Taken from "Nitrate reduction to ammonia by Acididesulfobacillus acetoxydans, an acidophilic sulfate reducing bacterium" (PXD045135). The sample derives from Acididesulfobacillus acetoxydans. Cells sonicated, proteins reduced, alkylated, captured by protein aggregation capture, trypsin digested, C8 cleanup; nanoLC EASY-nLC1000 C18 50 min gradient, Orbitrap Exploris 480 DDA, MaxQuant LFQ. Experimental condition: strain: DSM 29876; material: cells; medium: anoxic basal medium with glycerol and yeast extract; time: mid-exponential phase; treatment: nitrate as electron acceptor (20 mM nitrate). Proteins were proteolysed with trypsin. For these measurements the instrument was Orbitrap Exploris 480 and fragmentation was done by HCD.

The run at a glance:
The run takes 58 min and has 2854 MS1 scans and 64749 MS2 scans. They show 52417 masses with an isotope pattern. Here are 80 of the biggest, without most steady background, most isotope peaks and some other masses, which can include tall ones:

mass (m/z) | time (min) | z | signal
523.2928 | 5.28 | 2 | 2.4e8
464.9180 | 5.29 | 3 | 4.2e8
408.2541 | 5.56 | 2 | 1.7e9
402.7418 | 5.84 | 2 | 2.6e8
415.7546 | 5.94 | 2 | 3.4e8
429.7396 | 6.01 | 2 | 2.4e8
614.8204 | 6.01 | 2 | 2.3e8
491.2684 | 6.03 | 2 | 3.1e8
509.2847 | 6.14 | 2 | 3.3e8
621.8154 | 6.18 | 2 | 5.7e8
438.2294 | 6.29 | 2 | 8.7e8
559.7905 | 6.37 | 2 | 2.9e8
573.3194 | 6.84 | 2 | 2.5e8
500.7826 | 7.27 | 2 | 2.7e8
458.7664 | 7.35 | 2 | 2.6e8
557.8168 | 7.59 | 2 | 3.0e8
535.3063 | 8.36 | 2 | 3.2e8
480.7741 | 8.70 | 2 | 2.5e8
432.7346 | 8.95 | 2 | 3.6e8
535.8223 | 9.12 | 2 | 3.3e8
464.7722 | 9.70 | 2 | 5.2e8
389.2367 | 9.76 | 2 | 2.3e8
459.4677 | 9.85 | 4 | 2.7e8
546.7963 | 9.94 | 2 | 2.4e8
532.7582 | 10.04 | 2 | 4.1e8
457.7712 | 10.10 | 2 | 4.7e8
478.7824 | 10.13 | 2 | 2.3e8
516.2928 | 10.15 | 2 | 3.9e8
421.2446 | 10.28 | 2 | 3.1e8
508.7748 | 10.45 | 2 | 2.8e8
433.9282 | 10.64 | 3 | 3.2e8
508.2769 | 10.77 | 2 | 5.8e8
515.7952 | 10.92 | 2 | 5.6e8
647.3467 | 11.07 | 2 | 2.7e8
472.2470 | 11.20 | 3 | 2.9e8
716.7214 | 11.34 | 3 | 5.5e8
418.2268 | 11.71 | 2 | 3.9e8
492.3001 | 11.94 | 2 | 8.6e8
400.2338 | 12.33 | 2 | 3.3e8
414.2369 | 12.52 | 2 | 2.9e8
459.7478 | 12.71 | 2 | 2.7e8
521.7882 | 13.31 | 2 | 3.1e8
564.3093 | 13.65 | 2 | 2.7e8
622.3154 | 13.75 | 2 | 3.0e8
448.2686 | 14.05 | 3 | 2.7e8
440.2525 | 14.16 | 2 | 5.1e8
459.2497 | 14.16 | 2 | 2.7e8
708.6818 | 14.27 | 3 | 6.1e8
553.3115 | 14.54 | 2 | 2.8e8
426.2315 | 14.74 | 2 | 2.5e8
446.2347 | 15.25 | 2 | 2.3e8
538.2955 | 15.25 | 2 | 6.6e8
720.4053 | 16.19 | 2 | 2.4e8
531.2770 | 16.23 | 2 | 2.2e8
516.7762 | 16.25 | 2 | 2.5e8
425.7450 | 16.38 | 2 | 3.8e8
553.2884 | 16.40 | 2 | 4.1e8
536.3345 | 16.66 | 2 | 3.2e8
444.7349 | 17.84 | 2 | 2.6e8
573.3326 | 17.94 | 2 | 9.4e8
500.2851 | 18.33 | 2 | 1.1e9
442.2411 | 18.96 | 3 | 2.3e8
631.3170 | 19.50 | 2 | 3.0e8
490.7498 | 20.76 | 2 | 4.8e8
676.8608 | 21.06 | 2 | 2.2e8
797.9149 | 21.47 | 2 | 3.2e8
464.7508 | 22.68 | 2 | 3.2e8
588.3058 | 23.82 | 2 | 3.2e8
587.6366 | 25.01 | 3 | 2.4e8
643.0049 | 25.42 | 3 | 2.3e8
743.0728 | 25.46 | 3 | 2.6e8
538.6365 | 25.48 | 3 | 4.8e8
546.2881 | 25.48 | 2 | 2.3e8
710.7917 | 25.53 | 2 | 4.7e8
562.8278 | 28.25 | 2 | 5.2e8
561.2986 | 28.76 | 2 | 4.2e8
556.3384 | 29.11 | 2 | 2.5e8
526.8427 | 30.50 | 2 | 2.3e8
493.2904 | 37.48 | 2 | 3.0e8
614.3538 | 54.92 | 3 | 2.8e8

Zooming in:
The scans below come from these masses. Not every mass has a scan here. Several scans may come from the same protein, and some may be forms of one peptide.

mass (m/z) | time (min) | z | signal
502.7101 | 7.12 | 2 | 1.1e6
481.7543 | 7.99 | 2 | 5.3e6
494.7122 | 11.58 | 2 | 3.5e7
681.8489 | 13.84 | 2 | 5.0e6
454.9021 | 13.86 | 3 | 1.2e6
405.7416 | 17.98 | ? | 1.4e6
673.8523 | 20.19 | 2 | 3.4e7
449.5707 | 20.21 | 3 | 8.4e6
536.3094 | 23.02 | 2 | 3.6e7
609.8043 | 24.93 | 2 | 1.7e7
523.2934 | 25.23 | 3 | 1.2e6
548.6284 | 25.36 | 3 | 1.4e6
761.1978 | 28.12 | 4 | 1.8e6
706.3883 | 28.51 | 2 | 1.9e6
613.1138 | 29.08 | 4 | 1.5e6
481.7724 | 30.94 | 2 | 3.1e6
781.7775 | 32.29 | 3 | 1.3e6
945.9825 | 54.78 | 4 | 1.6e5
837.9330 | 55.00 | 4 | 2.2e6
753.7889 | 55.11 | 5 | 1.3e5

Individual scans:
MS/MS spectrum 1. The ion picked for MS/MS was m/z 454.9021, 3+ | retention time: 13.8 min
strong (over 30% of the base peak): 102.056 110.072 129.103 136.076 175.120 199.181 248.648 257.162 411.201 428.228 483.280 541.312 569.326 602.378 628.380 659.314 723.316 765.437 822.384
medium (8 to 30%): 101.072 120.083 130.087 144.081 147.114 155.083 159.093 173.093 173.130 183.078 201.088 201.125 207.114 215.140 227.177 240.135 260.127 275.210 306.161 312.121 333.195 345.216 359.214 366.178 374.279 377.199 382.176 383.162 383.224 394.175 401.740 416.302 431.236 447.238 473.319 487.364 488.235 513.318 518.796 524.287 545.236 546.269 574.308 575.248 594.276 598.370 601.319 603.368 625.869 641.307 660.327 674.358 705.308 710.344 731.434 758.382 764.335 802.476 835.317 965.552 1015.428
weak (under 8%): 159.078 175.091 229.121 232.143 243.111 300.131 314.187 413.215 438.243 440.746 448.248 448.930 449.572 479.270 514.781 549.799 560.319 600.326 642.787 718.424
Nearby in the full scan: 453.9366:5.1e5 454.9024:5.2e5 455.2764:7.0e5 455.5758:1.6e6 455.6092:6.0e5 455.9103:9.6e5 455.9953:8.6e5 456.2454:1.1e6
Possible peptides:
- KGQNIVEM[Oxidation]NWK: 0.98
Peak identities: y1-H2O 129.103, b4-NH3 411.201, y5 723.316, b5 541.312, b4 428.228, y6 822.384, Imm-E 102.056, b5-NH3 524.287, Imm-Q 101.072, y5-H2O 705.308, y1 147.114, y4 594.276, a5 513.318, y3 447.238, Imm-W 159.093, y2 333.195, y1-NH3 130.087, internal-GQNI 413.215, internal-GQN 300.131, b3 314.187
Probably mixed in: QAEAYAEDIVKK, 3+, precursor 455.58. Ions: y2 275.210, y3 374.279, y4 487.364, y6 731.434, y7 802.476

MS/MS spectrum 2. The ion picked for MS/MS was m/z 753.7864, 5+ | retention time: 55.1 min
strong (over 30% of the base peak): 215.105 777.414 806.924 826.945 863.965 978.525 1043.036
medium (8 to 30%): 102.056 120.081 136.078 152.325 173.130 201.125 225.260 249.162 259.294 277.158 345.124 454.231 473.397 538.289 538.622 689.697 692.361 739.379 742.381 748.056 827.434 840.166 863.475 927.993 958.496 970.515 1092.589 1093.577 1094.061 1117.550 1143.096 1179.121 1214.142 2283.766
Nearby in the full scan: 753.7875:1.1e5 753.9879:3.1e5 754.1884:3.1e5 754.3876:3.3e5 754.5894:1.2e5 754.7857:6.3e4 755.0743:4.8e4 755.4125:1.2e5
Possible peptides:
- VDVPAAWAGAAEEAAATVETELPAFIRDVHNKMER: 0.90
Peak identities: y17^2 1043.036, y13^2 806.924, y16^2 978.525, b2 215.105, b7 739.379, y18^2 1092.589, y19^2 1143.096, y15^2 927.993, Imm-E 102.056, y14^2 863.475, Imm-F 120.081, y13^3+i 538.622, y21^2 1214.142, internal-TV-CO 173.130, internal-TV 201.125, y13^3 538.289

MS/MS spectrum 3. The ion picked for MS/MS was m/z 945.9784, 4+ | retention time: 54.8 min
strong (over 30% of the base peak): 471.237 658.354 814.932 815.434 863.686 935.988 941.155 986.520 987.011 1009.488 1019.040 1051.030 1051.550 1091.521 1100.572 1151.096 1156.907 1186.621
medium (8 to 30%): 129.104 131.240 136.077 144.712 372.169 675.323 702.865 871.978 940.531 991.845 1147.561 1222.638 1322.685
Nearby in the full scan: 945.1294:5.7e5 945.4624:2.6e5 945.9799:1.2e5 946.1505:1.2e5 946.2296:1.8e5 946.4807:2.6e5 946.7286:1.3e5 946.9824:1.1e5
Against scan 2, the neutral mass is about 15.99 Da heavier. Moved by the same mass, divided by the ion's charge: that scan's y13^2 to 814.932, y15^2 to 935.988, y16^2 to 986.520, y17^2 to 1051.030, y18^2 to 1100.572.
Possible peptides:
- VDVPAAWAGAAEEAAATVETELPAFIRDVHNKM[Oxidation]ER: 0.60
- anything else: 0.40
Peak identities: y17^2 1051.030, y19^2 1151.096, y13^2+i 815.434, y13^2 814.932, y18^2 1100.572, y20^2 1186.621, y16^2 986.520, y17-CH4SO^2 1019.040, y15^2 935.988, y5-H2O 675.323

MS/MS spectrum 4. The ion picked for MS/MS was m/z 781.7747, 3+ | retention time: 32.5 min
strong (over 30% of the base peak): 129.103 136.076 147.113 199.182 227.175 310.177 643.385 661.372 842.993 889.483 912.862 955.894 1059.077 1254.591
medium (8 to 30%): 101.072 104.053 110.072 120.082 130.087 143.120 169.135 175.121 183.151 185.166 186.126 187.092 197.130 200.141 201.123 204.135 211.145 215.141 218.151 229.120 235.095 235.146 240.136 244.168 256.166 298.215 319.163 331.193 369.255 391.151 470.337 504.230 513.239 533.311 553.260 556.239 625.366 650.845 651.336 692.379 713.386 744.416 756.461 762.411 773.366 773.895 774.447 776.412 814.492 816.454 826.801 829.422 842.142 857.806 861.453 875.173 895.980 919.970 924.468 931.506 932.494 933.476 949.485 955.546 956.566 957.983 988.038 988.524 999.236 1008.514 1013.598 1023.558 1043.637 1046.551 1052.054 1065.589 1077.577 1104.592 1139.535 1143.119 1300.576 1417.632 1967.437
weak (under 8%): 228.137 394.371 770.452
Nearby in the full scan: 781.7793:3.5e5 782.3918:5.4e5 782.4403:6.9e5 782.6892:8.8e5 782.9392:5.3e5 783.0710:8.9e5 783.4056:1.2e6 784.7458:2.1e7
Possible peptides:
- LLAALAAEGKPQDPLFQQIVAK plus a sodium ion in place of a proton (+21.982 Da), site not determined: 0.40
- anything else: 0.60
Peak identities: y1-H2O 129.103, a2 199.182, y20^2 1059.077, y1 147.113, b2 227.175, y17^2 931.506, b3 298.215, y9 1043.637, y18^2 988.038, Imm-F 120.082, Imm-Q 101.072, y19^2 1023.558, internal-LAA 256.166, b4 369.255, y1-NH3 130.087, y16^2 895.980, y2 218.151, b13^2 650.845, y2-NH3 201.123, y2-H2O 200.141

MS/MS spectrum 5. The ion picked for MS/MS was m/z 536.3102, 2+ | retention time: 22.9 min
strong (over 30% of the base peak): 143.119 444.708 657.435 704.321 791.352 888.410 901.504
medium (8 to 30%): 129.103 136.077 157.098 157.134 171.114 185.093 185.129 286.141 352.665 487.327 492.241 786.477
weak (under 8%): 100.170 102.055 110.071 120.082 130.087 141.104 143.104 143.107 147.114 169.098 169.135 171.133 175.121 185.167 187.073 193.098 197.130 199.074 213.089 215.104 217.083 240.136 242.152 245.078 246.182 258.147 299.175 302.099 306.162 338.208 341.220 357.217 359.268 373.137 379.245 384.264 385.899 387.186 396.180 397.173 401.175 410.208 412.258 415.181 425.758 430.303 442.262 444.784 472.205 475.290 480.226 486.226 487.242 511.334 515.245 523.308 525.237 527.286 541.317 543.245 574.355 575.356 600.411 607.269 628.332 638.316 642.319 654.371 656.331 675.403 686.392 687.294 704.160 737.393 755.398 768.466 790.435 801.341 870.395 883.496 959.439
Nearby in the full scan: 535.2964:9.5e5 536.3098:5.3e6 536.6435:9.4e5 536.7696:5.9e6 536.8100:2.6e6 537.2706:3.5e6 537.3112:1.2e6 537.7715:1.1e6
Possible peptides:
- AVDEGIGALVK: 0.99
Peak identities: a2 143.119, y9 901.504, y7 657.435, b2 171.114, y5 487.327, y8 786.477, b3 286.141, y1-H2O 129.103, y6 600.411, y1 147.114, internal-DE 245.078, internal-DEG 302.099, internal-DE-CO 217.083, y3 359.268, y2 246.182, internal-VD 215.104, y8-H2O 768.466, internal-IGA 242.152, y1-NH3 130.087, y9-H2O 883.496, internal-GALV 341.220, y4 430.303, b4 415.181, b4-H2O 397.173, b7 642.319, Imm-E 102.055, b5 472.205, internal-GIGA 299.175, internal-EG 187.073, a3 258.147
Probably mixed in: IAPSPDWMR, 2+, precursor 536.77. Ions: y1 175.121, b2 185.129, y2 306.162, y3 492.241, y4 607.269, y5 704.321, y6 791.352, y7 888.410, y8 959.439

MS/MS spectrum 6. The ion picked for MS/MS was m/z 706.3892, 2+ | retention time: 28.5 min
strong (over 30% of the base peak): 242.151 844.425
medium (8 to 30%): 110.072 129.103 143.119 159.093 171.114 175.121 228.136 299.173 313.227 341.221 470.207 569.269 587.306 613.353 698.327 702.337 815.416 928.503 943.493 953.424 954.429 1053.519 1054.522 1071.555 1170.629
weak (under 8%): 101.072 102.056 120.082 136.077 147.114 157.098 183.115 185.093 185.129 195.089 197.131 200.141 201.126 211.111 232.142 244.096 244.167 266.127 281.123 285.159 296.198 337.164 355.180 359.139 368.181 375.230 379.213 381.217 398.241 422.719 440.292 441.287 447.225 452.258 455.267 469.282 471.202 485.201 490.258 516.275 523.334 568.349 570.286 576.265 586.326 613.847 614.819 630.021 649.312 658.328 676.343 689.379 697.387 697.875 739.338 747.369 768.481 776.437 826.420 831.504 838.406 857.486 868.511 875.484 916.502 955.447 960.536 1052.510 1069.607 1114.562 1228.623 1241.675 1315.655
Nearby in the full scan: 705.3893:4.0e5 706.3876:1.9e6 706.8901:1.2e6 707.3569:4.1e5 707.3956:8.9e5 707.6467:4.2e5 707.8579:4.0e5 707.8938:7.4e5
Possible peptides:
- GIAVQVPAWDVEK: 0.99
Peak identities: y7 844.425, b3 242.151, y8 943.493, a2 143.119, b2 171.114, Imm-W 159.093, y9-NH3 1054.522, y1-H2O 129.103, y9 1071.555, internal-VQ 228.136, internal-PAWD 470.207, internal-AVQ 299.173, b4 341.221, a4 313.227, y10 1170.629, y5 676.343, b6 568.349, y4 490.258, internal-VP 197.131, b5 469.282, y1 147.114, y7-H2O 826.420, p-NH3^2 697.875, y11 1241.675, internal-VQ-CO 200.141, y6 747.369, b5-NH3 452.258, Imm-Q 101.072, y5-H2O 658.328, Imm-E 102.056, internal-AVQV 398.241, a5 441.287, y3 375.230, y7^2 422.719, internal-IA 185.129, internal-PAW 355.180, p-H2O^2 697.387

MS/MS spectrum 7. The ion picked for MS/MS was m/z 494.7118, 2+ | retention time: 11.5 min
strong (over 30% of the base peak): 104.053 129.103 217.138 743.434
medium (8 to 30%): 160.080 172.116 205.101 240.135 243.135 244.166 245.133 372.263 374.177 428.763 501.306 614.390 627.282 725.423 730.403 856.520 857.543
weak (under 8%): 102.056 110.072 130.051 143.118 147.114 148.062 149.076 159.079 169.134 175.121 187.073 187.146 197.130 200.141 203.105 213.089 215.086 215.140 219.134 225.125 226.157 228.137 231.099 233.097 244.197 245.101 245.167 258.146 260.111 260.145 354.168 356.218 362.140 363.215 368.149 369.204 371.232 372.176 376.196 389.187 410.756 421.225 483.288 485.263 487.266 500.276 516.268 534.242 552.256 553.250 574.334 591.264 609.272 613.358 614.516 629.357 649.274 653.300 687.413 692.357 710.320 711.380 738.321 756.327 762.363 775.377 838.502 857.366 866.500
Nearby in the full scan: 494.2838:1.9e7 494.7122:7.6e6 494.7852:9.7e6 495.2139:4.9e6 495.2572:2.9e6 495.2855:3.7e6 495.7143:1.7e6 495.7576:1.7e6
Possible peptides:
- MTEMKYGE: 0.99
Peak identities: Imm-M 104.053, a2 205.101, y5 627.282, y6 756.327, b2 233.097, y7 857.366, Imm-E 102.056, y6-H2O 738.321, b2-H2O 215.086, y1 148.062, b3 362.140, y3 368.149, y2-H2O 187.073, y5-H2O 609.272, y1-H2O 130.051
Probably mixed in: MQTIFHGR, 2+, precursor 495.26. Ions: y1 175.121, y3 369.204, y4 516.268, y5 629.357, y6 730.403

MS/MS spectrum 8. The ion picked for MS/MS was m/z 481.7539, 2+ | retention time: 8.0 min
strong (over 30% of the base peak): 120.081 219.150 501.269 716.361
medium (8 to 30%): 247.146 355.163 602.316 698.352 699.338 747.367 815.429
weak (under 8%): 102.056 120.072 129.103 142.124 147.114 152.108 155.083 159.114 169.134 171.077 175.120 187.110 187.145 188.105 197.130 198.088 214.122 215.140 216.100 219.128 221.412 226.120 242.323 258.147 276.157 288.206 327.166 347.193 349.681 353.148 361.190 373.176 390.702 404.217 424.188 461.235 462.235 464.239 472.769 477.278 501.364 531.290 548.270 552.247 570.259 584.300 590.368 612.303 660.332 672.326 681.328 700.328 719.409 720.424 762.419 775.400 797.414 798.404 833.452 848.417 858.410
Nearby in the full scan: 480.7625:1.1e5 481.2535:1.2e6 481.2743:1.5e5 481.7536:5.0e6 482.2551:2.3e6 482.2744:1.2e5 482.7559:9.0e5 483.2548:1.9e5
Possible peptides:
- FVNTPGAEK: 0.99
Peak identities: a2 219.150, Imm-F 120.081, y7 716.361, y5 501.269, b2 247.146, y6 602.316, y7-NH3 699.338, y7-H2O 698.352, y8 815.429, internal-PGAE 355.163, y1-H2O 129.103, y1 147.114, y2 276.157, y4 404.217, b3 361.190, internal-NT 216.100, y8-NH3 798.404, internal-PGA 226.120, y6-H2O 584.300, internal-TPGA 327.166, internal-VN 214.122, y7-H2O^2 349.681, internal-NT-CO 188.105, y3 347.193, y2-H2O 258.147, b4 462.235, Imm-E 102.056, internal-PG 155.083, y8-H2O 797.414, internal-NT-H2O 198.088

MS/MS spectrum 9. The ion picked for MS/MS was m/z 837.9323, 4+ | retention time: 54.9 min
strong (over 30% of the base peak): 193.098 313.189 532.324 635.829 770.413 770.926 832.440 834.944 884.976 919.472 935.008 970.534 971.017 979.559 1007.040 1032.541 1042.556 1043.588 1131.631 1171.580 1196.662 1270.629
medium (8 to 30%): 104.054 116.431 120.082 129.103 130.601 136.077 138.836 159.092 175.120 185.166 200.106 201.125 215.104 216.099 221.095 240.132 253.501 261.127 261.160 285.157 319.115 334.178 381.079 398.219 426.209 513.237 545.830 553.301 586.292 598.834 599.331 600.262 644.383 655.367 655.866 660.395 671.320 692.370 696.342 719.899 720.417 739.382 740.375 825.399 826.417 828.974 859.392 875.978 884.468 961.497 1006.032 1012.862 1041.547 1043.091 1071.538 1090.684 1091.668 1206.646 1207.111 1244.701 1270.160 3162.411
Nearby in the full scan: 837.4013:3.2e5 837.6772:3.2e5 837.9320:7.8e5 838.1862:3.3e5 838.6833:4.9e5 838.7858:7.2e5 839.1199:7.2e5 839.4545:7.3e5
Relative to scan 2, this peptide measures about 416.20 Da lighter. The peaks in common include that scan's b2 and b7. Moved by the same mass, divided by the ion's charge: that scan's y13^2 to 598.834 (y10^2 here), y14^2 to 655.367 (y11^2 here), y15^2 to 719.899 (y12^2 here), y16^2 to 770.413 (y13^2 here), y17^2 to 834.944 (y14^2 here).
Possible peptides:
- VDVPAAWAGAAEEAAATVETELPAFIRDVHNK: 0.99
Peak identities: y19-H2O^2 1032.541, y14^2 834.944, y10 1196.662, y15^2+i 884.976, y16^2 935.008, y17^2 970.534, y13^2 770.413, y15^2 884.468, y10^2+i 599.331, y18^2 1006.032, y24^2 1270.160, b6 553.301, b2 215.104, Imm-F 120.082, y10^2 598.834, y19^2 1041.547, b7 739.382, y12^2 719.899, y11^2+i 655.866, y17-H2O^2 961.497, y15-NH3^2 875.978, y14-NH3^2 826.417, Imm-W 159.092, y11^2 655.367, y1-H2O 129.103, y3 398.219, y2 261.160
Probably mixed in: QALPFLEGAEDVLVLSGDQPLFR, 3+, precursor 838.79. Ions: y1 175.120, b2 200.106, b3 313.189, y4 532.324, y7 832.440, y8 919.472, y11 1244.701

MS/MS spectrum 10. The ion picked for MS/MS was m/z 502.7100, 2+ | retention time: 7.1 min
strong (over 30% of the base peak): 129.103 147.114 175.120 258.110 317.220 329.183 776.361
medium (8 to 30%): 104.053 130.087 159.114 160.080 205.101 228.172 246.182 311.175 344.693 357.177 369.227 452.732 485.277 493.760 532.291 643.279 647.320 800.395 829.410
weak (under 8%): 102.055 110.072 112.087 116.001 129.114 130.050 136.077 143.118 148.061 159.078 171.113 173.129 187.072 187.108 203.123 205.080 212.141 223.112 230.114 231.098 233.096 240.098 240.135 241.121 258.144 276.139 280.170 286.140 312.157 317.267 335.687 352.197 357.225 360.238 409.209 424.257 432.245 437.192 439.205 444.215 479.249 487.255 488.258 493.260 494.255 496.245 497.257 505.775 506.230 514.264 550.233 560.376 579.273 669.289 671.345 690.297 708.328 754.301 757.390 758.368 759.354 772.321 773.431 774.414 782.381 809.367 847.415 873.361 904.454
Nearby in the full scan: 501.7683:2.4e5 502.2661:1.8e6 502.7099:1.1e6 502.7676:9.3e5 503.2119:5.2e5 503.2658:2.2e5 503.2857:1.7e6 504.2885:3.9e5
Relative to scan 7, the neutral mass is about 16.00 Da heavier. Recurring here: scan 7's b2 and y1. Shifted by that mass: that scan's y5 to 643.279, y6 to 772.321, y7 to 873.361.
Possible peptides:
- MTEM[Oxidation]KYGE: 0.90
Peak identities: Imm-M 104.053, y5 643.279, a2 205.101, y4 496.245, y2-H2O 187.072, y7 873.361, y6 772.321, Imm-E 102.055, b2 233.096, y6-CH4SO 708.328, y7-CH4SO 809.367, y1 148.061, y6-H2O 754.301, y2 205.080, y7^2 437.192, Imm-Y 136.077, y1-H2O 130.050
Probably mixed in: VKEDYPPR, 2+, precursor 502.27. Ions: y1 175.120, b2 228.172, y3 369.227, y4 532.291, y5 647.320, y6 776.361, b7 829.410, y7 904.454

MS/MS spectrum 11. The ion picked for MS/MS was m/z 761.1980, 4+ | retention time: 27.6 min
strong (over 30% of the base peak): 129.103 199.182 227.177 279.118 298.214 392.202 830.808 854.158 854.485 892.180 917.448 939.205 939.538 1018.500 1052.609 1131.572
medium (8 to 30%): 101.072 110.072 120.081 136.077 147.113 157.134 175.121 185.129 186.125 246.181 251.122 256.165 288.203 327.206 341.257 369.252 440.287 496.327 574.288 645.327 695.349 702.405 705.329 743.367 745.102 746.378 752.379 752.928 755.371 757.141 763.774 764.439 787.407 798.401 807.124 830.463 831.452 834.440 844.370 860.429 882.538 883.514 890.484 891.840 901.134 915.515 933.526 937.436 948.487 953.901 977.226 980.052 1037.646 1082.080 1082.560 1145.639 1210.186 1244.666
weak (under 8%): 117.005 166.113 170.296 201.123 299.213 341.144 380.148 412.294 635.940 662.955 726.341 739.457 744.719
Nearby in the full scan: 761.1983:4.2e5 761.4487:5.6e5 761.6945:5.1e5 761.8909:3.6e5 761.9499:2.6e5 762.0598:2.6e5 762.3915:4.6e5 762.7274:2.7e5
Possible peptides:
- LLAALAAEGKPQDPLFQQIVAKKDHLVK: 0.90
Peak identities: y26^3+i 939.538, a2 199.182, y23^3+i 854.485, b20^2 1052.609, b2 227.177, y26^3 939.205, y24^3+i 892.180, y1-H2O 129.103, y23^3 854.158, b3 298.214, internal-LAA 256.165, b4 369.252, y15^2 882.538, y25^3 915.515, y22^3 830.463, y24^3 891.840, y4 496.327, y1 147.113, internal-AALA 327.206, Imm-F 120.081, Imm-H 110.072, y3-H2O 341.257, y9 1037.646, y2 246.181, Imm-Q 101.072, y20^3 763.774, internal-IVAK 412.294, y6 739.457, y4^3 166.113
Probably mixed in: FMLITGNTAGNDLR, 2+, precursor 761.89. Ions: y1 175.121, b2 279.118, y2 288.203, b3 392.202, y7 746.378, y8 860.429, y9 917.448, y10 1018.500, y12 1244.666

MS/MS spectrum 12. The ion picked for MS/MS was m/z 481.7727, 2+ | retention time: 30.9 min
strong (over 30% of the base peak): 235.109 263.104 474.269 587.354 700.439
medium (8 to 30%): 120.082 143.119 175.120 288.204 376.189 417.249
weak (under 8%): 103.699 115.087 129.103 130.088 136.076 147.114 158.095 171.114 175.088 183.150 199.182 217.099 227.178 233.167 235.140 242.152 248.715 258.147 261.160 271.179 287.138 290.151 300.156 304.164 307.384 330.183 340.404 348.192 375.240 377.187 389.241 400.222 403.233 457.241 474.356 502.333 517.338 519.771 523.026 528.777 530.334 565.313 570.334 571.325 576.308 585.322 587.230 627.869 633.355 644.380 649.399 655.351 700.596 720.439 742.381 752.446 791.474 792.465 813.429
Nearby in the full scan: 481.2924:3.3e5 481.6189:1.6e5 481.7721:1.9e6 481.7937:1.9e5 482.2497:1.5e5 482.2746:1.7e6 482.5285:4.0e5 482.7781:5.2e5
Possible peptides:
- DFILGEIR: 0.99
Peak identities: y5 587.354, a2 235.109, y4 474.269, b2 263.104, y6 700.439, y2 288.204, y1 175.120, b3 376.189, Imm-F 120.082, y3 417.249, internal-IL-CO 199.182, y2-NH3 271.179, internal-LGE 300.156, internal-FI-CO 233.167, y1-NH3 158.095, internal-IL 227.178, y4-NH3 457.241, internal-FI 261.160, a3 348.192, y3-NH3 400.222
Probably mixed in: GIAAFILEK, 2+, precursor 481.29. Ions: y1 147.114, b2 171.114, b3 242.152, y3 389.241, y5 649.399, y7 791.474

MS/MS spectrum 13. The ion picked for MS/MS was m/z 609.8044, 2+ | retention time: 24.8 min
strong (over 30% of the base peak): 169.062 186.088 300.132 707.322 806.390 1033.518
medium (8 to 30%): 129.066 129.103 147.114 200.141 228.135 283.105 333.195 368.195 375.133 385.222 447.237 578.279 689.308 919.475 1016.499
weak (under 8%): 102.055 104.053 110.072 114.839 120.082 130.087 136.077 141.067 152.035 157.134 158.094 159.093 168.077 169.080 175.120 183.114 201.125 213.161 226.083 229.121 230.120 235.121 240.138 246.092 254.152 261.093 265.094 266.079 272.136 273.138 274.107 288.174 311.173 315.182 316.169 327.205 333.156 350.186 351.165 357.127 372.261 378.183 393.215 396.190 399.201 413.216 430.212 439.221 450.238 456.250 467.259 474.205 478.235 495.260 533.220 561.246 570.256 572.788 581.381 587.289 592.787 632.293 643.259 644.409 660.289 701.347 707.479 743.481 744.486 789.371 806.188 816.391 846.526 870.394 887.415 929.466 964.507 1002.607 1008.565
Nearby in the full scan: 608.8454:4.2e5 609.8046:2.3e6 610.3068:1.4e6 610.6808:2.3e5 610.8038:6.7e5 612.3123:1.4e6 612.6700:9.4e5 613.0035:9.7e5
Against scan 1, this peptide measures about 144.09 Da lighter. Recurring here: scan 1's y1, y2 and y3.
Possible peptides:
- GQNIVEMNWK: 0.99
Peak identities: y6 806.390, b2 186.088, y5 707.322, b3 300.132, y8 1033.518, b2-NH3 169.062, y4 578.279, internal-NI-CO 200.141, y7 919.475, b3-NH3 283.105, y3 447.237, y2 333.195, a4 385.222, y1-H2O 129.103, internal-NI 228.135, y1 147.114, internal-EMN 375.133, y5-H2O 689.308, y8-NH3 1016.499, internal-VEMN 474.205, b4 413.216, y3-NH3 430.212, y4-NH3 561.246, Imm-W 159.093, y6-NH3 789.371, internal-MN 246.092, b4-NH3 396.190, y1-NH3 130.087, a2 158.094, internal-NIVE 456.250, Imm-M 104.053, internal-NIV 327.205, internal-VE-CO 201.125, b5-NH3 495.260, Imm-E 102.055, internal-VE 229.121, b2-H2O 168.077, y2-NH3 316.169, internal-EMN-H2O 357.127, internal-IV 213.161, internal-EM 261.093, a3 272.136, y2-H2O 315.182

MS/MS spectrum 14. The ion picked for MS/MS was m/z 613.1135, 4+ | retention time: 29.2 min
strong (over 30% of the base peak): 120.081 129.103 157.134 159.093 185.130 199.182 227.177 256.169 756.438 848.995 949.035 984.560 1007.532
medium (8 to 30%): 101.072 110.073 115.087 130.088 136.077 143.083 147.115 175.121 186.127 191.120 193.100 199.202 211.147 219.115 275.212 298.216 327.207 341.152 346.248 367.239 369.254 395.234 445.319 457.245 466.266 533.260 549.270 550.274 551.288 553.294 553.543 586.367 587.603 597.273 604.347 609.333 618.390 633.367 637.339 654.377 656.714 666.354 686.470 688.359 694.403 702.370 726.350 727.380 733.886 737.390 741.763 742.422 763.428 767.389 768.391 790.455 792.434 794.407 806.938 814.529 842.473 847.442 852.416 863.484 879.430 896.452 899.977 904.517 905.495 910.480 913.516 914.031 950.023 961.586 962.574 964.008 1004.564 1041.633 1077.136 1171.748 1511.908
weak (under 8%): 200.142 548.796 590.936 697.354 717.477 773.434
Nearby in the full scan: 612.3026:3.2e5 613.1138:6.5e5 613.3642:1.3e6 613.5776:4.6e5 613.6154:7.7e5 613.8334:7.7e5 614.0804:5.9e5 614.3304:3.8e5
Relative to scan 11, the neutral mass is about 592.34 Da lighter. The peaks in common include that scan's b2, b3, b4 and y1. Shifted by that mass, divided by the ion's charge: scan 11's y9 to 445.319 (y4 here), y15^2 to 586.367 (y10^2 here), y23^3 to 656.714 (y18^3 here), y24^3 to 694.403 (y19^3 here), y26^3 to 741.763 (y21^3 here).
Possible peptides:
- LLAALAAEGKPQDPLFQQIVAKK: 0.99
Peak identities: a2 199.182, Imm-F 120.081, y18^2 984.560, y1-H2O 129.103, y17^2 949.035, b2 227.177, internal-LAA 256.169, y13^2 756.438, y15^2 848.995, y8 961.586, y16^2 913.516, y10^2 586.367, internal-AALA 327.207, y10 1171.748, y1 147.115, b4 369.254, y16-H2O^2 904.517, b3 298.216, y7 814.529, y18^3 656.714, y3 346.248, y19^3 694.403, y4 445.319, y6 686.470, y2 275.212, Imm-Q 101.072, y16^3 609.333, internal-PQDPL 551.288, internal-PQD 341.152, y1-NH3 130.088, y21^3 741.763

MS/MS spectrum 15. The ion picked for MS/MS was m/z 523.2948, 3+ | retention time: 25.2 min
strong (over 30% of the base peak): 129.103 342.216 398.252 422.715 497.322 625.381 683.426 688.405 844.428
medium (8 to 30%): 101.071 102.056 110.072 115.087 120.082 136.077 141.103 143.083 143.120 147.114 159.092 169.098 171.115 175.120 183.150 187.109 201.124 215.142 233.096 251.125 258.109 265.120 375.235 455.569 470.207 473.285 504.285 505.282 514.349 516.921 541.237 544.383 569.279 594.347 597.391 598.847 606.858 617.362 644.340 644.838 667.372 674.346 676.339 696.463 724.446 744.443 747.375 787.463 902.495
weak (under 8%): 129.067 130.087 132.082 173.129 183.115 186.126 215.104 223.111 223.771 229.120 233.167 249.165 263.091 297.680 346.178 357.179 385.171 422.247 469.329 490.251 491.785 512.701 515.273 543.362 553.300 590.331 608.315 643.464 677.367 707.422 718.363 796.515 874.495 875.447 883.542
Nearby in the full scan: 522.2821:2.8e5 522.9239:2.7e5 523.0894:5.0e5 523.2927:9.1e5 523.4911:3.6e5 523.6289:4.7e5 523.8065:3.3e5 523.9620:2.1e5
Compared with scan 6, this peptide measures about 156.10 Da heavier. Shared peaks include that scan's y1, y4, y5, y6, y7 and y7^2. Shifted by that mass: scan 6's b3 to 398.252 (b4 here), b4 to 497.322 (b5 here), b5 to 625.381 (b6 here), b6 to 724.446 (b7 here).
Possible peptides:
- RGIAVQVPAWDVEK: 0.99
Peak identities: b6 625.381, y7 844.428, b5 497.322, y1-H2O 129.103, y7^2 422.715, b4 398.252, Imm-Q 101.071, internal-PAWD 470.207, b7 724.446, y5 676.339, y1 147.114, y6 747.375, Imm-E 102.056, internal-PAWDV 569.279, Imm-W 159.092, b7-NH3 707.422, y4 490.251, y1-NH3 130.087, b5^2 249.165, a5 469.329

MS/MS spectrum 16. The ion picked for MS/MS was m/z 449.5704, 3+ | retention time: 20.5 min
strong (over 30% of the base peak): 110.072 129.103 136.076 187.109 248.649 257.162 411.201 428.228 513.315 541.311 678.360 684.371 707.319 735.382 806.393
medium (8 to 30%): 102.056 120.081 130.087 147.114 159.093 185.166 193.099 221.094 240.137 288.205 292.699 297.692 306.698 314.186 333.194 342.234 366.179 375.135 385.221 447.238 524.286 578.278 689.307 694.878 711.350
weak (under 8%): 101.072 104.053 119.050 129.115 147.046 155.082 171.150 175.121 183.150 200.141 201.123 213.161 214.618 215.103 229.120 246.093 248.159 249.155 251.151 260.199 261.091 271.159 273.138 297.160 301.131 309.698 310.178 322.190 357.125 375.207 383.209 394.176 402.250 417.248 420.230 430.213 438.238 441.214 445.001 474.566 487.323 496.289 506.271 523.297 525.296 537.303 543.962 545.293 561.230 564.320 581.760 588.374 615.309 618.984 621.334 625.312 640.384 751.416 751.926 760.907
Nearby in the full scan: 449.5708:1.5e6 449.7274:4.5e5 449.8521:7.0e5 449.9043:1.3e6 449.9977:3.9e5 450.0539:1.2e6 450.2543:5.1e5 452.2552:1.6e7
Relative to scan 1, this peptide measures about 16.00 Da lighter. Recurring here: that scan's b3, b4, b5, y1, y2 and y3. Moved by the same mass: scan 1's y4 to 578.278, y5 to 707.319, y6 to 806.393.
Possible peptides:
- KGQNIVEMNWK: 0.98
Peak identities: y5 707.319, b5 541.311, y1-H2O 129.103, b4-NH3 411.201, b4 428.228, a5 513.315, y6 806.393, y4 578.278, y2 333.194, y1 147.114, y3 447.238, b5-NH3 524.286, y1-NH3 130.087, b7^2 385.221, y5-H2O 689.307, internal-EMN 375.135, Imm-E 102.056, Imm-W 159.093, b3 314.186, internal-EMN-H2O 357.125, b6 640.384, y3-NH3 430.213, Imm-M 104.053, Imm-Q 101.072, b5-H2O 523.297, b4^2 214.618, b7-H2O 751.416, b5^2 271.159, b3-NH3 297.160
Probably mixed in: YGGGFEIR, 2+, precursor 449.73. Ions: y1 175.121, b2 221.094, y2 288.205, y3 417.248, y4 564.320, y6 678.360, y7 735.382

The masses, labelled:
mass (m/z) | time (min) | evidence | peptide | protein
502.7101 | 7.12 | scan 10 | MTEM[Oxidation]KYGE | Pyruvate:ferredoxin oxidoreductase (A0A8S0XVN2)
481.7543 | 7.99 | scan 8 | FVNTPGAEK | Lipoprotein localisation LolA/LolB/LppX (A0A8S0W7N6)
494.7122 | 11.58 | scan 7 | MTEMKYGE | Pyruvate:ferredoxin oxidoreductase (A0A8S0XVN2)
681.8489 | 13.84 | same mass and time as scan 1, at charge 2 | KGQNIVEM[Oxidation]NWK | Pyruvate:ferredoxin oxidoreductase (A0A8S0XVN2)
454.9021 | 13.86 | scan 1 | KGQNIVEM[Oxidation]NWK | Pyruvate:ferredoxin oxidoreductase (A0A8S0XVN2)
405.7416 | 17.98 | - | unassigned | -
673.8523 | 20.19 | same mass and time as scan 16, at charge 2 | KGQNIVEMNWK | Pyruvate:ferredoxin oxidoreductase (A0A8S0XVN2)
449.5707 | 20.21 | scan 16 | KGQNIVEMNWK | Pyruvate:ferredoxin oxidoreductase (A0A8S0XVN2)
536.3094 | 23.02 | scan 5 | AVDEGIGALVK | Pyruvate:ferredoxin oxidoreductase (A0A8S0XVN2)
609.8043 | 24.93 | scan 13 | GQNIVEMNWK | Pyruvate:ferredoxin oxidoreductase (A0A8S0XVN2)
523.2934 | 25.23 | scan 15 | RGIAVQVPAWDVEK | Pyruvate:ferredoxin oxidoreductase (A0A8S0XVN2)
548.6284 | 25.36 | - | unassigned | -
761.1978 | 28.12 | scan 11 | LLAALAAEGKPQDPLFQQIVAKKDHLVK | Pyruvate:ferredoxin oxidoreductase (A0A8S0XVN2)
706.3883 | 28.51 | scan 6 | GIAVQVPAWDVEK | Pyruvate:ferredoxin oxidoreductase (A0A8S0XVN2)
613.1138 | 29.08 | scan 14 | LLAALAAEGKPQDPLFQQIVAKK | Pyruvate:ferredoxin oxidoreductase (A0A8S0XVN2)
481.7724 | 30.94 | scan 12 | DFILGEIR | Pyruvate:ferredoxin oxidoreductase (A0A8S0XVN2)
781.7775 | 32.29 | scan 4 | LLAALAAEGKPQDPLFQQIVAK + a sodium ion in place of a proton (+21.982 Da) (site open) (only a guess) | Pyruvate:ferredoxin oxidoreductase (A0A8S0XVN2), if the peptide is right
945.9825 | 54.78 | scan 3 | VDVPAAWAGAAEEAAATVETELPAFIRDVHNKM[Oxidation]ER (uncertain) | Pyruvate:ferredoxin oxidoreductase (A0A8S0XVN2), if the peptide is right
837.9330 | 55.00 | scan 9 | VDVPAAWAGAAEEAAATVETELPAFIRDVHNK | Pyruvate:ferredoxin oxidoreductase (A0A8S0XVN2)
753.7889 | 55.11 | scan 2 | VDVPAAWAGAAEEAAATVETELPAFIRDVHNKMER | Pyruvate:ferredoxin oxidoreductase (A0A8S0XVN2)

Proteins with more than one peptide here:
- Scans 1, 2, 5, 6, 7, 9, 10, 11, 12, 13, 14, 15 and 16: 11 peptides of Pyruvate:ferredoxin oxidoreductase (DEACI_1060, A0A8S0XVN2). These scans cover residues 592-648, 677-690, 932-959, 1131-1138 and 1171-1178 of its 1178 residues. Scans 3 and 4 may belong here too.